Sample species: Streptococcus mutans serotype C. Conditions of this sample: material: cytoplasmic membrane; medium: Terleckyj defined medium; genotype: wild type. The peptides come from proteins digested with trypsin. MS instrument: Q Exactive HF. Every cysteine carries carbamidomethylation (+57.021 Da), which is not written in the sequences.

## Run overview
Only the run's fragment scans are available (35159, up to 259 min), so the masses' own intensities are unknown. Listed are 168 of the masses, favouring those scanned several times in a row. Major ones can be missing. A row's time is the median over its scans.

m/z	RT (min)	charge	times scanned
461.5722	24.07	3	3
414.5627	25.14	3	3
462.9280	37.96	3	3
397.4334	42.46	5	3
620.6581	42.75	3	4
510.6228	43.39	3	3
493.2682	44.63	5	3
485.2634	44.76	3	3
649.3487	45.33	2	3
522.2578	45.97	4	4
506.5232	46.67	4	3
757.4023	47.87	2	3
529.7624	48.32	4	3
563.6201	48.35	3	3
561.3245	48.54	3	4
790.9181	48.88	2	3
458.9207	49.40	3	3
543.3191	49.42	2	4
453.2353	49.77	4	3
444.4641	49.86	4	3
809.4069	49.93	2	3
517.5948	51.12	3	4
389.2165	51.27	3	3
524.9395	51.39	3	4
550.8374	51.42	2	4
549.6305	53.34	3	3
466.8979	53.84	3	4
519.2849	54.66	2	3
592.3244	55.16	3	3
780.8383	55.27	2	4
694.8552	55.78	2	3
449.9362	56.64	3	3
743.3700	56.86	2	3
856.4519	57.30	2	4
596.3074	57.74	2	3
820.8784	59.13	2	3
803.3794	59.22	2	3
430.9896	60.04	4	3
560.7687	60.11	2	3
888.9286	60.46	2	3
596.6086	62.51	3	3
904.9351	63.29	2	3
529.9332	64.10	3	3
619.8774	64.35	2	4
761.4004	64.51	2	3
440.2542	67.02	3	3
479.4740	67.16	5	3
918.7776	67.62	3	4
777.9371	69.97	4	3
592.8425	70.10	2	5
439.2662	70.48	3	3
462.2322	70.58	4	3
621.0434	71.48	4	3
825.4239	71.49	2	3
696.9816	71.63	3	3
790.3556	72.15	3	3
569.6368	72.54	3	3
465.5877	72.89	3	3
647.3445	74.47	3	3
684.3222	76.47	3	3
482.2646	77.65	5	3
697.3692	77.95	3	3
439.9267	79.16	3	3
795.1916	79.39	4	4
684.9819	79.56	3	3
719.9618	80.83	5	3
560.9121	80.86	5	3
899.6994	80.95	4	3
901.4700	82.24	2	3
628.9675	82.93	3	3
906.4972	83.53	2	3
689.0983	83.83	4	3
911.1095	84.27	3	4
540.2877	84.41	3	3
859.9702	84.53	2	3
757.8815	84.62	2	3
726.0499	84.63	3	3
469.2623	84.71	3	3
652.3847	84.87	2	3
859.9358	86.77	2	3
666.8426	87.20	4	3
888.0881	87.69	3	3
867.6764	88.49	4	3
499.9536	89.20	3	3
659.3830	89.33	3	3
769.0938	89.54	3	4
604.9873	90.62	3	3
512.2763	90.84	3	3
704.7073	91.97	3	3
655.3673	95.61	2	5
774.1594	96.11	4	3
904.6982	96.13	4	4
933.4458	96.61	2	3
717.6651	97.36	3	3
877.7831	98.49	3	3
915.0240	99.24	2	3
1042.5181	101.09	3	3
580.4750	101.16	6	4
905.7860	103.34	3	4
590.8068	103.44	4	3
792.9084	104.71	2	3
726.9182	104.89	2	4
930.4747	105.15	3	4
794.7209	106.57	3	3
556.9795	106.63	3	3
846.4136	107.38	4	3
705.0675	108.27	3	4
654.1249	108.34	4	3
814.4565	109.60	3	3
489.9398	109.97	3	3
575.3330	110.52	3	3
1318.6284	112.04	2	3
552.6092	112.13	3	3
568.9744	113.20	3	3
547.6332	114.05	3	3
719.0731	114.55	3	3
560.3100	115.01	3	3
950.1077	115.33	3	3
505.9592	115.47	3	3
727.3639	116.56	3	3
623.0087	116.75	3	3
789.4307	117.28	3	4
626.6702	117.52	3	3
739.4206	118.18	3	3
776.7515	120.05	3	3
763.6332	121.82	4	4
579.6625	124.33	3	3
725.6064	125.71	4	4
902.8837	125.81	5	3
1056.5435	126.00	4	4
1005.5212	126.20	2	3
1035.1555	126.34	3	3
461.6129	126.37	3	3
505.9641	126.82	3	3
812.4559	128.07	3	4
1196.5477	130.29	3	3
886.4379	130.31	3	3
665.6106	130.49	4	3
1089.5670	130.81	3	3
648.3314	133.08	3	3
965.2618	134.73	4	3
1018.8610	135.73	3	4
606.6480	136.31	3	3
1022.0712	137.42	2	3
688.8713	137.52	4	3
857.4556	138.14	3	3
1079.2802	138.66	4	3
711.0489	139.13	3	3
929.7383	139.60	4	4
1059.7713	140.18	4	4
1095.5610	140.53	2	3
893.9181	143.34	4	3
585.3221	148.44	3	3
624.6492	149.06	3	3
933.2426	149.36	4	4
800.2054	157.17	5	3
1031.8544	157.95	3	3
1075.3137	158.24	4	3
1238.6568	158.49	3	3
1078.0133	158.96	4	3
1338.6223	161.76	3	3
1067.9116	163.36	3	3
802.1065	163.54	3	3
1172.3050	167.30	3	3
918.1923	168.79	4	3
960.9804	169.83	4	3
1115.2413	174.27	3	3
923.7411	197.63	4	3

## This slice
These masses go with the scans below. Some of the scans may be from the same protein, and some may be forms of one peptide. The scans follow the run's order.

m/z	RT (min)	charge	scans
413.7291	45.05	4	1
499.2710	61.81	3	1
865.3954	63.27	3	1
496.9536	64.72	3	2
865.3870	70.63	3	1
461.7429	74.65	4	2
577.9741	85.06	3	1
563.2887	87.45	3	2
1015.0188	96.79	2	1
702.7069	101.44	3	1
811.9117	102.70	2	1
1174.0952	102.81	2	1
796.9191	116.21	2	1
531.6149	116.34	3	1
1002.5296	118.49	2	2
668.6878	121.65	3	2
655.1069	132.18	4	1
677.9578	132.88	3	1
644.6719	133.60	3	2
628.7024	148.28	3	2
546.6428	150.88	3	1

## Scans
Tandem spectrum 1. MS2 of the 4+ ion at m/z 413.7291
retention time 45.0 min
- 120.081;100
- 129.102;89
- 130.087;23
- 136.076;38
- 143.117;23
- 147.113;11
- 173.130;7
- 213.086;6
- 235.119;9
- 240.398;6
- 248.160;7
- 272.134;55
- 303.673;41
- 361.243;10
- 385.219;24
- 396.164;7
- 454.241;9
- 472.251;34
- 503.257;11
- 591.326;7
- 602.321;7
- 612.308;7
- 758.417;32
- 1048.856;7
Assignment: RDLSFFKPHYTIK
Confidence: very strong
Source protein: LURP-one-related family protein (SMU_649, Q8DV58)
Assigned peaks:
147.113  y1
361.243  y3
758.417  y6
272.134  b2
385.219  b3
472.251  b4
129.102  y1-H2O
130.087  y1-NH3
454.241  b4-H2O
235.119  int. PH
612.308  int. PHYTI
120.081  imm(F)
136.076  imm(Y)

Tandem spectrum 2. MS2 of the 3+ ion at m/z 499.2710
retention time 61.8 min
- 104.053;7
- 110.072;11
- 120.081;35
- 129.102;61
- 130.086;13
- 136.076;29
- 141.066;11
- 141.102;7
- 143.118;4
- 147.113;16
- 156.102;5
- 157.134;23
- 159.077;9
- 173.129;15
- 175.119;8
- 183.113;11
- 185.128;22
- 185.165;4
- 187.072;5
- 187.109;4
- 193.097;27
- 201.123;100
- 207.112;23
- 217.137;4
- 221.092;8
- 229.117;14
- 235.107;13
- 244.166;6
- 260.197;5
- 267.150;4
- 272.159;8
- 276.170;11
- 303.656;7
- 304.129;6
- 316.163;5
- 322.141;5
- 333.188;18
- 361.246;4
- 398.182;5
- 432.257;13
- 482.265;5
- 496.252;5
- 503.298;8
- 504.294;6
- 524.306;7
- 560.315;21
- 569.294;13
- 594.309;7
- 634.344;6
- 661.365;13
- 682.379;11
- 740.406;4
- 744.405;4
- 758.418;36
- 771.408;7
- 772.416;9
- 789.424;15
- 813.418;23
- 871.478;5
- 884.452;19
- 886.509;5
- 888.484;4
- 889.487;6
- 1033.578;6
Relative to scan 1, the neutral mass is about 156.10 Da lighter. The peaks in common include that scan's y1, y3 and y6. Moved by the same mass: that scan's b3 to 229.117 (b2 here).
Assignment: DLSFFKPHYTIK
Confidence: very strong
Source protein: LURP-one-related family protein (SMU_649, Q8DV58)
Assigned peaks:
147.113  y1
260.197  y2
361.246  y3
524.306  y4
661.365  y5
758.418  y6
886.509  y7
1033.578  y8
634.344  y10++
229.117  b2
129.102  y1-H2O
130.086  y1-NH3
740.406  y6-H2O
201.123  a2
398.182  int. PHY
110.072  imm(H)
120.081  imm(F)
136.076  imm(Y)
Further peaks fit a co-eluting peptide: IAMLSFSTK/2 at m/z 499.27, with b2 185.128, y5 569.294, y6 682.379, y7 813.418, y8 884.452

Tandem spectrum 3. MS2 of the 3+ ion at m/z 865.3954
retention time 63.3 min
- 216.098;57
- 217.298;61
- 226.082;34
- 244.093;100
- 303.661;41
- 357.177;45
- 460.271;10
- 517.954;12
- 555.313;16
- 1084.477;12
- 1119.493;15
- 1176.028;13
Assignment: NEIASESYDEAKDEYTSTTALQ[Deamidated]K
Confidence: weak
Source protein: Large ribosomal subunit protein bL17 (rplQ, Q8DS37), if the peptide is right
Assigned peaks:
460.271  y4
1119.493  y20++
1176.028  y21++
244.093  b2
357.177  b3
226.082  b2-H2O
216.098  a2

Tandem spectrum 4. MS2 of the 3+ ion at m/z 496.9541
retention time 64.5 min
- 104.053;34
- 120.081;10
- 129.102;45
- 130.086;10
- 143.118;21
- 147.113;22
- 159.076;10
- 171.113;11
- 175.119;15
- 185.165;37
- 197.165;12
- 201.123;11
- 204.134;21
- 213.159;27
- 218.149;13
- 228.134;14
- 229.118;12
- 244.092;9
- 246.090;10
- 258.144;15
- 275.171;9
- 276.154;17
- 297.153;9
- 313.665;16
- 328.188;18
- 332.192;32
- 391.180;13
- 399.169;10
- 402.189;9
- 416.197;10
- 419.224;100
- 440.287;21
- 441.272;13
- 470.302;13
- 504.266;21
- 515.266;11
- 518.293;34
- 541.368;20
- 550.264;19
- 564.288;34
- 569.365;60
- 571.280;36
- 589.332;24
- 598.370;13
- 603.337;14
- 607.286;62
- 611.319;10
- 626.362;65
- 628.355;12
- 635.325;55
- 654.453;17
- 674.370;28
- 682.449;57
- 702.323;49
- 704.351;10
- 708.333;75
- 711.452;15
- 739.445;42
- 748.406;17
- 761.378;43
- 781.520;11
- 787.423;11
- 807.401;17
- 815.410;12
Assignment: KIDLVIVTGMSGAGK
Confidence: very strong
Source protein: Nucleotide-binding protein SMU_1306c (SMU_1306c, Q8DTM7)
Assigned peaks:
147.113  y1
204.134  y2
275.171  y3
332.192  y4
419.224  y5
550.264  y6
607.286  y7
708.333  y8
807.401  y9
470.302  b4
569.365  b5
682.449  b6
781.520  b7
129.102  y1-H2O
130.086  y1-NH3
258.144  y3-NH3
541.368  a5
654.453  a6
328.188  int. DLV
441.272  int. IDLV
104.053  imm(M)
Further peaks fit a co-eluting peptide: IVLNMGVGDAVSNAK/3 at m/z 496.60, with b2 213.159, y2 218.149, b4 440.287, y5 518.293, y6 589.332, y8 761.378

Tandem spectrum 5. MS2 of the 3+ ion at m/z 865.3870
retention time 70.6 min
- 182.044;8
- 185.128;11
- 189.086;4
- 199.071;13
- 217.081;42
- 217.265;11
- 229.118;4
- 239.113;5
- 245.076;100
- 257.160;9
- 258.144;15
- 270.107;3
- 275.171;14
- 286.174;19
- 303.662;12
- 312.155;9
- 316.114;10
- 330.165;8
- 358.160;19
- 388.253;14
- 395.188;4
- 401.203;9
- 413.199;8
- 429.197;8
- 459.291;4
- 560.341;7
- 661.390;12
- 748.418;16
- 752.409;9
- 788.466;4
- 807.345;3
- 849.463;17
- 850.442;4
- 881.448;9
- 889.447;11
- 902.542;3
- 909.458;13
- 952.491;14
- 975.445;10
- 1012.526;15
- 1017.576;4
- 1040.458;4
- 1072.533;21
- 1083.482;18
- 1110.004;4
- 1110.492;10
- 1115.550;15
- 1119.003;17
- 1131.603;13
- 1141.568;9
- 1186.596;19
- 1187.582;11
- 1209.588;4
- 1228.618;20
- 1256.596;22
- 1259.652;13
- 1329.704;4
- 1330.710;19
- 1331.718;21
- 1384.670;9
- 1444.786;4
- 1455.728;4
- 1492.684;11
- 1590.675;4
Assignment: N[Deamidated]EIASESYDEAKDEYTSTTALQK
Confidence: strong
Source protein: Large ribosomal subunit protein bL17 (rplQ, Q8DS37)
Assigned peaks:
275.171  y2
388.253  y3
459.291  y4
560.341  y5
661.390  y6
748.418  y7
849.463  y8
1012.526  y9
1141.568  y10
1256.596  y11
1455.728  y13
975.445  y17++
1083.482  y19++
1119.003  y20++
245.076  b2
358.160  b3
429.197  b4
257.160  y2-H2O
258.144  y2-NH3
1110.004  y20-H2O++
1110.492  y20-NH3++
217.081  a2
330.165  a3
401.203  a4
185.128  int. IA
189.086  int. TS
286.174  int. TAL
316.114  int. DEA

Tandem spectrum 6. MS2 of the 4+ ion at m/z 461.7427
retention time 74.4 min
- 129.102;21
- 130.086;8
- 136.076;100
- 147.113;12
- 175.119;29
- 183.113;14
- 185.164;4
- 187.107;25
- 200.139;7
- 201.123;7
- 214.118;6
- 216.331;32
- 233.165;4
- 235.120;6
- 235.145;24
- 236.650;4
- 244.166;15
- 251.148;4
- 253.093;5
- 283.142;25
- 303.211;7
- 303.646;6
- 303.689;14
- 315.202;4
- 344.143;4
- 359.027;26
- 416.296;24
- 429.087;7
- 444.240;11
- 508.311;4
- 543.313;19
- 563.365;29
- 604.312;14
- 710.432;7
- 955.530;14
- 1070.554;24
Assignment: FYVNLHDGSTFFLKR
Confidence: very strong
Source protein: LURP-one-related family protein (SMU_649, Q8DV58)
Assigned peaks:
175.119  y1
303.211  y2
416.296  y3
563.365  y4
710.432  y5
955.530  y8
1070.554  y9
604.312  y10++
200.139  y3-NH3++
283.142  a2
214.118  int. VN
251.148  int. LH
253.093  int. HD
136.076  imm(Y)

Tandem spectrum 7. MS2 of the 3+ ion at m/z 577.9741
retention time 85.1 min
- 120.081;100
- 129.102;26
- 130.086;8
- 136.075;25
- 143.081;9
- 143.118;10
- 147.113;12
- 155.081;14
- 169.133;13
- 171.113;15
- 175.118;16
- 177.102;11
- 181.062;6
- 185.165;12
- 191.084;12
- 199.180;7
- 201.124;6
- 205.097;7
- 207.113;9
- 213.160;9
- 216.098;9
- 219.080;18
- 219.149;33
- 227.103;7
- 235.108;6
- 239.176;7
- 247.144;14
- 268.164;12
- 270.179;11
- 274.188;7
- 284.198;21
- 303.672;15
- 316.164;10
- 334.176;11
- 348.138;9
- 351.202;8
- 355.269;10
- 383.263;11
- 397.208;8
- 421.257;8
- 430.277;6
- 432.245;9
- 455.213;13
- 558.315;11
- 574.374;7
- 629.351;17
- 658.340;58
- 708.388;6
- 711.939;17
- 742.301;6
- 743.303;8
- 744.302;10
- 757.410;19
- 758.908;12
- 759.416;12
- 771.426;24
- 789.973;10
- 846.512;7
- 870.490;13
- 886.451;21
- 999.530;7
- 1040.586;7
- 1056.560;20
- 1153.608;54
Assignment: VFSMIPGLEQAHFVR picked at isotope +1
Confidence: strong
Source protein: Methylenetetrahydrofolate--tRNA-(uracil-5-)-methyltransferase TrmFO (trmFO, P05428)
Assigned peaks:
175.118  y1
274.188  y2
421.257  y3
558.315  y4
629.351  y5
757.410  y6
886.451  y7
999.530  y8
1056.560  y9
1153.608  y10
247.144  b2
334.176  b3
316.164  b3-H2O
219.149  a2
268.164  int. IPG
397.208  int. PGLE
120.081  imm(F)

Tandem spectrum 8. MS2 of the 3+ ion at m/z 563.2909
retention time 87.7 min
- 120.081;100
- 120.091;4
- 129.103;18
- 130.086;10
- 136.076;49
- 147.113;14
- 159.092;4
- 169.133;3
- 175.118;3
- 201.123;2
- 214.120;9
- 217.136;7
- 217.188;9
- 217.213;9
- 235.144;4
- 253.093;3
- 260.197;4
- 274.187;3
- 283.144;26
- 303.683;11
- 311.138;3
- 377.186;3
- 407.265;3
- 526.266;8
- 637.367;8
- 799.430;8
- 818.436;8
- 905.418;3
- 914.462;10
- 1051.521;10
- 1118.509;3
Relative to scan 6, this peptide measures about 156.09 Da lighter. Moved by the same mass, divided by the ion's charge: scan 6's y4 to 407.265 (y3 here), y8 to 799.430 (y7 here), y9 to 914.462 (y8 here), y10++ to 526.266 (y9++ here).
Assignment: FYVNLHDGSTFFLK
Confidence: strong
Source protein: LURP-one-related family protein (SMU_649, Q8DV58)
Assigned peaks:
147.113  y1
260.197  y2
407.265  y3
799.430  y7
914.462  y8
1051.521  y9
526.266  y9++
311.138  b2
129.103  y1-H2O
130.086  y1-NH3
637.367  y5-H2O
283.144  a2
214.120  int. VN
253.093  int. HD
120.081  imm(F)
136.076  imm(Y)

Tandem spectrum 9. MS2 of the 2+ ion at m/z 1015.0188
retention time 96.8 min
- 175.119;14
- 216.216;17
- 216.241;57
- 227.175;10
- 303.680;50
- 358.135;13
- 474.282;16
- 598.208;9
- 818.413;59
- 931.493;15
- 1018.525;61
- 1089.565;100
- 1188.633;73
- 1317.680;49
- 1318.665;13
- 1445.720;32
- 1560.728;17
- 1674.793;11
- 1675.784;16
Assignment: LLQNDQEVASISQEWLR
Confidence: very strong
Source protein: LURP-one-related family protein (SMU_649, Q8DV58)
Assigned peaks:
175.119  y1
474.282  y3
818.413  y6
931.493  y7
1018.525  y8
1089.565  y9
1188.633  y10
1317.680  y11
1445.720  y12
1674.793  y14
227.175  b2
358.135  int. QND
1675.784  y14 isotope

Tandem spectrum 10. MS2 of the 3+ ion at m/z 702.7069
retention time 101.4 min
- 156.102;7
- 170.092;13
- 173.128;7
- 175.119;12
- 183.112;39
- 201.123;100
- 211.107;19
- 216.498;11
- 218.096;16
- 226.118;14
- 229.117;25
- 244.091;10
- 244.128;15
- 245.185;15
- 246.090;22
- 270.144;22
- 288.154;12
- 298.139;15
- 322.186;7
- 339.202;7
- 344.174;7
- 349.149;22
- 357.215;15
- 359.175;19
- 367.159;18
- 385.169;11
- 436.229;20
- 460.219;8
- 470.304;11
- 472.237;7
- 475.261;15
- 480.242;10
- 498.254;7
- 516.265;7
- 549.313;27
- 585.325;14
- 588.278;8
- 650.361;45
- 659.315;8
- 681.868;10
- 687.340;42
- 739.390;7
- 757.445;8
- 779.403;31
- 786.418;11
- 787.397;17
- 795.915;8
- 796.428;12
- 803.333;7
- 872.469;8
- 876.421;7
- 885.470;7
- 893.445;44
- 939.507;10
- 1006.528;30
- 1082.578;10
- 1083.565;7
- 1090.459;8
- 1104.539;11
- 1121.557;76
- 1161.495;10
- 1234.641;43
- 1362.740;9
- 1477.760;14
Assignment: EVSSILDKIDLNETINFR
Confidence: very strong
Source protein: Nucleotide-binding protein SMU_1306c (SMU_1306c, Q8DTM7)
Assigned peaks:
175.119  y1
322.186  y2
436.229  y3
549.313  y4
650.361  y5
779.403  y6
893.445  y7
1006.528  y8
1121.557  y9
1234.641  y10
1362.740  y11
681.868  y11++
1477.760  y12
739.390  y12++
939.507  y16++
229.117  b2
516.265  b5
872.469  b8
876.421  y7-NH3
1104.539  y9-NH3
211.107  b2-H2O
298.139  b3-H2O
385.169  b4-H2O
498.254  b5-H2O
1082.578  b10-H2O
1083.565  b10-NH3
201.123  a2
288.154  a3
244.091  int. NE
244.128  int. DK
357.215  int. LDK
472.237  int. DKID

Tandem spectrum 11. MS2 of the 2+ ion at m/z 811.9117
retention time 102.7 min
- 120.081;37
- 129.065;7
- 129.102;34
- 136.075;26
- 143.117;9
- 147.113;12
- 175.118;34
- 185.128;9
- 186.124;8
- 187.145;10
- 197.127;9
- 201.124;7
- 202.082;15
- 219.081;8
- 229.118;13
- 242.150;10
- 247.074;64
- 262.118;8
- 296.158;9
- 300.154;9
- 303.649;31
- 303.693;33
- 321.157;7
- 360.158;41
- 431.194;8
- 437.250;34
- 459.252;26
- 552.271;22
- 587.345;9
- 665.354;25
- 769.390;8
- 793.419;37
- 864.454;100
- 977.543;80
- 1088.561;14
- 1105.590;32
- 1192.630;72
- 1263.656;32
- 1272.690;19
Assignment: MDLASQLAQIDVYR
Confidence: very strong
Source protein: 3-hydroxy-3-methylglutaryl coenzyme A reductase (IGS65_003485, A0AAX1K533)
Assigned peaks:
175.118  y1
437.250  y3
552.271  y4
665.354  y5
793.419  y6
864.454  y7
977.543  y8
1105.590  y9
1192.630  y10
1263.656  y11
247.074  b2
360.158  b3
431.194  b4
321.157  y2-NH3
1088.561  y9-NH3
219.081  a2
185.128  int. LA
201.124  int. DL-CO
229.118  int. DL
242.150  int. QL
300.154  int. DLA
136.075  imm(Y)

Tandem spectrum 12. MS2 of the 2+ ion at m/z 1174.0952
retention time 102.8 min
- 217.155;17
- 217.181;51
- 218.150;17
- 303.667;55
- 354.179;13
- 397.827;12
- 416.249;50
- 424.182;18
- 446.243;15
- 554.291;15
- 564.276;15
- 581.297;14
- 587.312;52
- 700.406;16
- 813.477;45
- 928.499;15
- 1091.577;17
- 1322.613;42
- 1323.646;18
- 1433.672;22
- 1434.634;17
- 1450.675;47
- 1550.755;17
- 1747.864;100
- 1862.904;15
Assignment: GGSIGLNPTVQCAYDLLGNPTAK picked at isotope +1
Confidence: strong
Source protein: 3-hydroxy-3-methylglutaryl coenzyme A reductase (IGS65_003485, A0AAX1K533)
Assigned peaks:
218.150  y2
416.249  y4
587.312  y6
700.406  y7
813.477  y8
928.499  y9
1091.577  y10
1450.675  y13
1747.864  y16
1433.672  y13-NH3
354.179  b5-H2O
581.297  b7-H2O

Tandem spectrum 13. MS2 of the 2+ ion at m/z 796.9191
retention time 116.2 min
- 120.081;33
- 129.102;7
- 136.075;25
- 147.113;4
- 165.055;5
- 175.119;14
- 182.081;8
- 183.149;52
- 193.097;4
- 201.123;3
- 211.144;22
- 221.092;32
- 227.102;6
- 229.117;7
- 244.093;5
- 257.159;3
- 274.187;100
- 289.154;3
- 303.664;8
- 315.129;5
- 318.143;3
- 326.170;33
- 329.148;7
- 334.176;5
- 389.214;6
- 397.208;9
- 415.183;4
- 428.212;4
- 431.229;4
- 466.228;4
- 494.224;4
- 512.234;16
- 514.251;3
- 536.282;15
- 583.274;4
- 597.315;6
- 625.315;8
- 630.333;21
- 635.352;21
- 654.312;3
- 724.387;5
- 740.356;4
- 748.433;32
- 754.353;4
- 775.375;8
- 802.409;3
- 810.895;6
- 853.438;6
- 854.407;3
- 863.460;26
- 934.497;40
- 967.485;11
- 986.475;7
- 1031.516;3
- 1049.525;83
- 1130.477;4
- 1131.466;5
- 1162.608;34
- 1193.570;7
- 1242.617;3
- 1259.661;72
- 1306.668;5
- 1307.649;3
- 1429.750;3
Assignment: YGLPLDADLVFDVR
Confidence: very strong
Source protein: Nucleotide-binding protein SMU_1306c (SMU_1306c, Q8DTM7)
Assigned peaks:
175.119  y1
274.187  y2
389.214  y3
536.282  y4
635.352  y5
748.433  y6
863.460  y7
934.497  y8
1049.525  y9
1162.608  y10
1259.661  y11
630.333  y11++
221.092  b2
334.176  b3
431.229  b4
257.159  y2-NH3
1031.516  y9-H2O
193.097  a2
183.149  int. LP-CO
201.123  int. LD-CO
211.144  int. LP
229.117  int. LD
326.170  int. PLD
397.208  int. PLDA
415.183  int. LDAD
512.234  int. PLDAD
625.315  int. PLDADL
120.081  imm(F)
136.075  imm(Y)

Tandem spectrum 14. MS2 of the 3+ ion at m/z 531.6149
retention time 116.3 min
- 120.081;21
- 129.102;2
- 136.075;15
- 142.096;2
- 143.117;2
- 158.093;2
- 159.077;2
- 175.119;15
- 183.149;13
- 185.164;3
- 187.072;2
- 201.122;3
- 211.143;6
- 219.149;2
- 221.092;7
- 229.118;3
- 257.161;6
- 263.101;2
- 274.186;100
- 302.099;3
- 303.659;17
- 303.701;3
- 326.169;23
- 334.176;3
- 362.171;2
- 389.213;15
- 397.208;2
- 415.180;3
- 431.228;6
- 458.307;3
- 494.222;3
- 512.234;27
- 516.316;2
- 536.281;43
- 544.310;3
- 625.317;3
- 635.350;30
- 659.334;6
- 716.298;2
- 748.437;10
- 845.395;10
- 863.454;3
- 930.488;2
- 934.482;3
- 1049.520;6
Same neutral mass as scan 13, at another charge and at about the same time. Shared peaks include scan 13's y2, y3, y4, y5, y6, y7, y8 and y9.
Assignment: YGLPLDADLVFDVR
Confidence: very strong
Source protein: Nucleotide-binding protein SMU_1306c (SMU_1306c, Q8DTM7)
Assigned peaks:
175.119  y1
274.186  y2
389.213  y3
536.281  y4
635.350  y5
748.437  y6
863.454  y7
934.482  y8
1049.520  y9
221.092  b2
334.176  b3
431.228  b4
544.310  b5
659.334  b6
845.395  b8
158.093  y1-NH3
257.161  y2-NH3
516.316  a5
159.077  int. DA-CO
183.149  int. LP-CO
187.072  int. DA
201.122  int. LD-CO
211.143  int. LP
229.118  int. LD
263.101  int. FD
302.099  int. DAD
326.169  int. PLD
362.171  int. VFD
397.208  int. PLDA
415.180  int. LDAD
512.234  int. PLDAD
625.317  int. PLDADL
120.081  imm(F)
136.075  imm(Y)

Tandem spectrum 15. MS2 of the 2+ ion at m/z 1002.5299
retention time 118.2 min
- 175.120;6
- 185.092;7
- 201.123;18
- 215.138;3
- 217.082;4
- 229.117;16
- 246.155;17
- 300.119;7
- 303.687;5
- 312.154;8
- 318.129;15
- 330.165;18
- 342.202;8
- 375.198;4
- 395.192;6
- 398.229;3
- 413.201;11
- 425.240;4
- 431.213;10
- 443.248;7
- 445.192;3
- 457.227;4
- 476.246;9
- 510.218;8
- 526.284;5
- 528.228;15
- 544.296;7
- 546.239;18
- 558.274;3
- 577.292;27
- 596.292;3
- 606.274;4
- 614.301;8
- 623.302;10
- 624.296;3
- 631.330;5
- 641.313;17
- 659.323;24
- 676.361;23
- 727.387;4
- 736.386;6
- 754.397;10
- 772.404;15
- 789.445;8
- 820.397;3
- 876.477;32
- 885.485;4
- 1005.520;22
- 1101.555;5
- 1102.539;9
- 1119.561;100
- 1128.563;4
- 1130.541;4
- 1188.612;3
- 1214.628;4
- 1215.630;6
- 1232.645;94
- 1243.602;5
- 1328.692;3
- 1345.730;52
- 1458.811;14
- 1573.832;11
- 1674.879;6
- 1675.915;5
Assignment: DLTTDLLINESIVTTEAR
Confidence: very strong
Source protein: Large ribosomal subunit protein bL17 (rplQ, Q8DS37)
Assigned peaks:
175.120  y1
246.155  y2
375.198  y3
476.246  y4
577.292  y5
676.361  y6
789.445  y7
876.477  y8
1005.520  y9
1119.561  y10
1232.645  y11
1345.730  y12
1458.811  y13
1573.832  y14
1674.879  y15
229.117  b2
330.165  b3
431.213  b4
546.239  b5
659.323  b6
772.404  b7
885.485  b8
1328.692  b12
1101.555  y10-H2O
1102.539  y10-NH3
1214.628  y11-H2O
312.154  b3-H2O
413.201  b4-H2O
528.228  b5-H2O
641.313  b6-H2O
754.397  b7-H2O
201.123  a2
631.330  a6
215.138  int. LT
217.082  int. TD
300.119  int. TTD-H2O
318.129  int. TTD
342.202  int. DLL
443.248  int. TDLL

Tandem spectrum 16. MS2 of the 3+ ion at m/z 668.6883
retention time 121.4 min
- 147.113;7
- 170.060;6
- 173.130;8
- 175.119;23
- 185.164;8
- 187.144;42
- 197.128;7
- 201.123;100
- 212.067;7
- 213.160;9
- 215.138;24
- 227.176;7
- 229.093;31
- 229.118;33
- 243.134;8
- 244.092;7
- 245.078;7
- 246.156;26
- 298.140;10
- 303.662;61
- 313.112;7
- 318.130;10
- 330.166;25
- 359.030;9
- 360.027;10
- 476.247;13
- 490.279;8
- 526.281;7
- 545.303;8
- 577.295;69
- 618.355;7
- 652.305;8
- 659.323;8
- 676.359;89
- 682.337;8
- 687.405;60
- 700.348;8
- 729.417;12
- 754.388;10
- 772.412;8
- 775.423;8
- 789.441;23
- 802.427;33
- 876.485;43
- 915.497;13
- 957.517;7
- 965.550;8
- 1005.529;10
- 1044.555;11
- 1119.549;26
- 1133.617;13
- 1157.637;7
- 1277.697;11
Same neutral mass as scan 15, in a different charge state, but 3 min later. The peaks in common include scan 15's y2, y4, y5, y6, y7, y8, y9 and y10.
Assignment: DLTTDLLINESIVTTEAR
Confidence: very strong
Source protein: Large ribosomal subunit protein bL17 (rplQ, Q8DS37)
Assigned peaks:
175.119  y1
246.156  y2
476.247  y4
577.295  y5
676.359  y6
789.441  y7
876.485  y8
1005.529  y9
1119.549  y10
229.118  b2
330.166  b3
659.323  b6
772.412  b7
754.388  b7-H2O
201.123  a2
185.164  int. IV-CO
187.144  int. LT-CO
197.128  int. LT-H2O
213.160  int. IV
215.138  int. LT
227.176  int. LL
244.092  int. NE
318.130  int. TTD

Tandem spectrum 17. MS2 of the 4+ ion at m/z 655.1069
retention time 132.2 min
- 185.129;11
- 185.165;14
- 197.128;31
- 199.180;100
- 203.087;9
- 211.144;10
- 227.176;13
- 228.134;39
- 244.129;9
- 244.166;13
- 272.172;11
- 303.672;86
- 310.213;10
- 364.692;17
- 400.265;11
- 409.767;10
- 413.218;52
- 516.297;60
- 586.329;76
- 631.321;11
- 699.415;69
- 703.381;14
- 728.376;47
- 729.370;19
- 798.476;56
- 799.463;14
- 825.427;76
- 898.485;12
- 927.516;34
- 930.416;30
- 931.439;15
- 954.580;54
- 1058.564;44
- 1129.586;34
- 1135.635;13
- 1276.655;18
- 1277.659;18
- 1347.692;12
Assignment: unidentified

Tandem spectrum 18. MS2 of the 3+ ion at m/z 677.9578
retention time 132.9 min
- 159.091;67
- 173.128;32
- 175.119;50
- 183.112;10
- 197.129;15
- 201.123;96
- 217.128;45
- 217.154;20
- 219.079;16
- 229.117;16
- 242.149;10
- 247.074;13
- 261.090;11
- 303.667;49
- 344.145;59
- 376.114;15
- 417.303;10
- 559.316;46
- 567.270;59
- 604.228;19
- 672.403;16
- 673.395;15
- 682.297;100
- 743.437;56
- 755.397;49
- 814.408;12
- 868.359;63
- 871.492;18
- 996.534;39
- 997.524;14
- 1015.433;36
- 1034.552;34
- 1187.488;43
Assignment: DLDMEIQGDFWDMNFR
Confidence: very strong
Source protein: LURP-one-related family protein (SMU_649, Q8DV58)
Assigned peaks:
175.119  y1
567.270  y4
682.297  y5
1015.433  y7
1187.488  y9
229.117  b2
344.145  b3
604.228  b5
201.123  a2
219.079  int. DM-CO
242.149  int. IQ
247.074  int. DM
261.090  int. ME
376.114  int. DME
159.091  imm(W)

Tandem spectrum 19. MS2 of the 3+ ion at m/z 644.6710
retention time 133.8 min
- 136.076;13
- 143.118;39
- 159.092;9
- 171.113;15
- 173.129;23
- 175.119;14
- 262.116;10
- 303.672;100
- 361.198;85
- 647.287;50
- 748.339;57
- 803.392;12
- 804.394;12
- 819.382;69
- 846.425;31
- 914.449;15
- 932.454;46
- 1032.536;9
Assignment: GIFNGIDALVLATGNDWR
Confidence: strong
Source protein: 3-hydroxy-3-methylglutaryl coenzyme A reductase (IGS65_003485, A0AAX1K533)
Assigned peaks:
175.119  y1
361.198  y2
647.287  y5
748.339  y6
819.382  y7
932.454  y8
171.113  b2
914.449  y8-H2O
143.118  a2
262.116  int. FN
159.092  imm(W)

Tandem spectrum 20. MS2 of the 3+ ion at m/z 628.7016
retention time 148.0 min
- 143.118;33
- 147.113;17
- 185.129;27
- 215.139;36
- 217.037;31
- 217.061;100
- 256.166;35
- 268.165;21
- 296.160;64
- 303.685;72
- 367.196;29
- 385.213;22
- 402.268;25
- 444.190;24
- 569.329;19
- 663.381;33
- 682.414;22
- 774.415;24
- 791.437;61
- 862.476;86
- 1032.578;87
Assignment: ELAAIIAAVGLAQNFAALK
Confidence: strong
Source protein: 3-hydroxy-3-methylglutaryl coenzyme A reductase (IGS65_003485, A0AAX1K533)
Assigned peaks:
147.113  y1
402.268  y4
663.381  y6
791.437  y7
862.476  y8
1032.578  y10
385.213  b4
682.414  b7
774.415  y7-NH3
296.160  b3-H2O
367.196  b4-H2O
215.139  a2
185.129  int. LA
256.166  int. LAA

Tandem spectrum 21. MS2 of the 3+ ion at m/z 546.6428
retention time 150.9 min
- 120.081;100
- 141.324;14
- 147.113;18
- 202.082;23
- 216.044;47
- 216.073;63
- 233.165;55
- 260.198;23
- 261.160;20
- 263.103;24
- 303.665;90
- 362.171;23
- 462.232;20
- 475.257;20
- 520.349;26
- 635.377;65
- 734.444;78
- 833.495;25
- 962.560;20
Assignment: LFSNLTEVVDFLLK
Confidence: very strong
Source protein: Phosphatase (SMU_1747c, Q8DSM9)
Assigned peaks:
147.113  y1
260.198  y2
520.349  y4
635.377  y5
734.444  y6
962.560  y8
261.160  b2
462.232  b4
233.165  a2
202.082  int. SN
263.103  int. DF
362.171  int. VDF
475.257  int. VDFL
120.081  imm(F)

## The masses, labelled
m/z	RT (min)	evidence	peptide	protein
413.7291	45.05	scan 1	RDLSFFKPHYTIK	LURP-one-related family protein (Q8DV58)
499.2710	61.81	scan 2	DLSFFKPHYTIK	LURP-one-related family protein (Q8DV58)
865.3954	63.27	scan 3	NEIASESYDEAKDEYTSTTALQ[Deamidated]K (uncertain)	rplQ, if the peptide is right
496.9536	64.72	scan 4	KIDLVIVTGMSGAGK	SMU_1306c
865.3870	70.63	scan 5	N[Deamidated]EIASESYDEAKDEYTSTTALQK	rplQ
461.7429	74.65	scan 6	FYVNLHDGSTFFLKR	LURP-one-related family protein (Q8DV58)
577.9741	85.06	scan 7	VFSMIPGLEQAHFVR picked at isotope +1	trmFO
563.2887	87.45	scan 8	FYVNLHDGSTFFLK	LURP-one-related family protein (Q8DV58)
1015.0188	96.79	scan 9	LLQNDQEVASISQEWLR	LURP-one-related family protein (Q8DV58)
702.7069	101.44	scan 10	EVSSILDKIDLNETINFR	SMU_1306c
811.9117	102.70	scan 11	MDLASQLAQIDVYR	3-hydroxy-3-methylglutaryl coenzyme A reductase (A0AAX1K533)
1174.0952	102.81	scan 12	GGSIGLNPTVQCAYDLLGNPTAK picked at isotope +1	3-hydroxy-3-methylglutaryl coenzyme A reductase (A0AAX1K533)
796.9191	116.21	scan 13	YGLPLDADLVFDVR	SMU_1306c
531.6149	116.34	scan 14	YGLPLDADLVFDVR	SMU_1306c
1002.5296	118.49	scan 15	DLTTDLLINESIVTTEAR	rplQ
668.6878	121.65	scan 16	DLTTDLLINESIVTTEAR	rplQ
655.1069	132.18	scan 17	unknown	-
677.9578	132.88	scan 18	DLDMEIQGDFWDMNFR	LURP-one-related family protein (Q8DV58)
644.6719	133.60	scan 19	GIFNGIDALVLATGNDWR	3-hydroxy-3-methylglutaryl coenzyme A reductase (A0AAX1K533)
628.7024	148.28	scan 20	ELAAIIAAVGLAQNFAALK	3-hydroxy-3-methylglutaryl coenzyme A reductase (A0AAX1K533)
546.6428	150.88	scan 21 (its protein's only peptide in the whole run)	LFSNLTEVVDFLLK	Phosphatase (Q8DSM9) (rests on one peptide)

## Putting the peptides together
- Scans 1, 2, 6, 8, 9 and 18: 6 peptides of LURP-one-related family protein (SMU_649, Q8DV58). These scans cover residues 65-124 of its 166 residues.
- Scans 4, 10, 13 and 14: 3 peptides of Nucleotide-binding protein SMU_1306c (SMU_1306c, Q8DTM7). These scans cover residues 5-19, 72-89 and 179-192 of its 296 residues.
- Scans 5, 15 and 16: 2 peptides of Large ribosomal subunit protein bL17 (rplQ, Q8DS37). These scans cover residues 19-36 and 68-90 of its 128 residues. Scan 3 may belong here too.
- Scans 11, 12, 19 and 20: 4 peptides of 3-hydroxy-3-methylglutaryl coenzyme A reductase (IGS65_003485, A0AAX1K533). These scans cover residues 248-261, 268-285 and 330-371 of its 427 residues.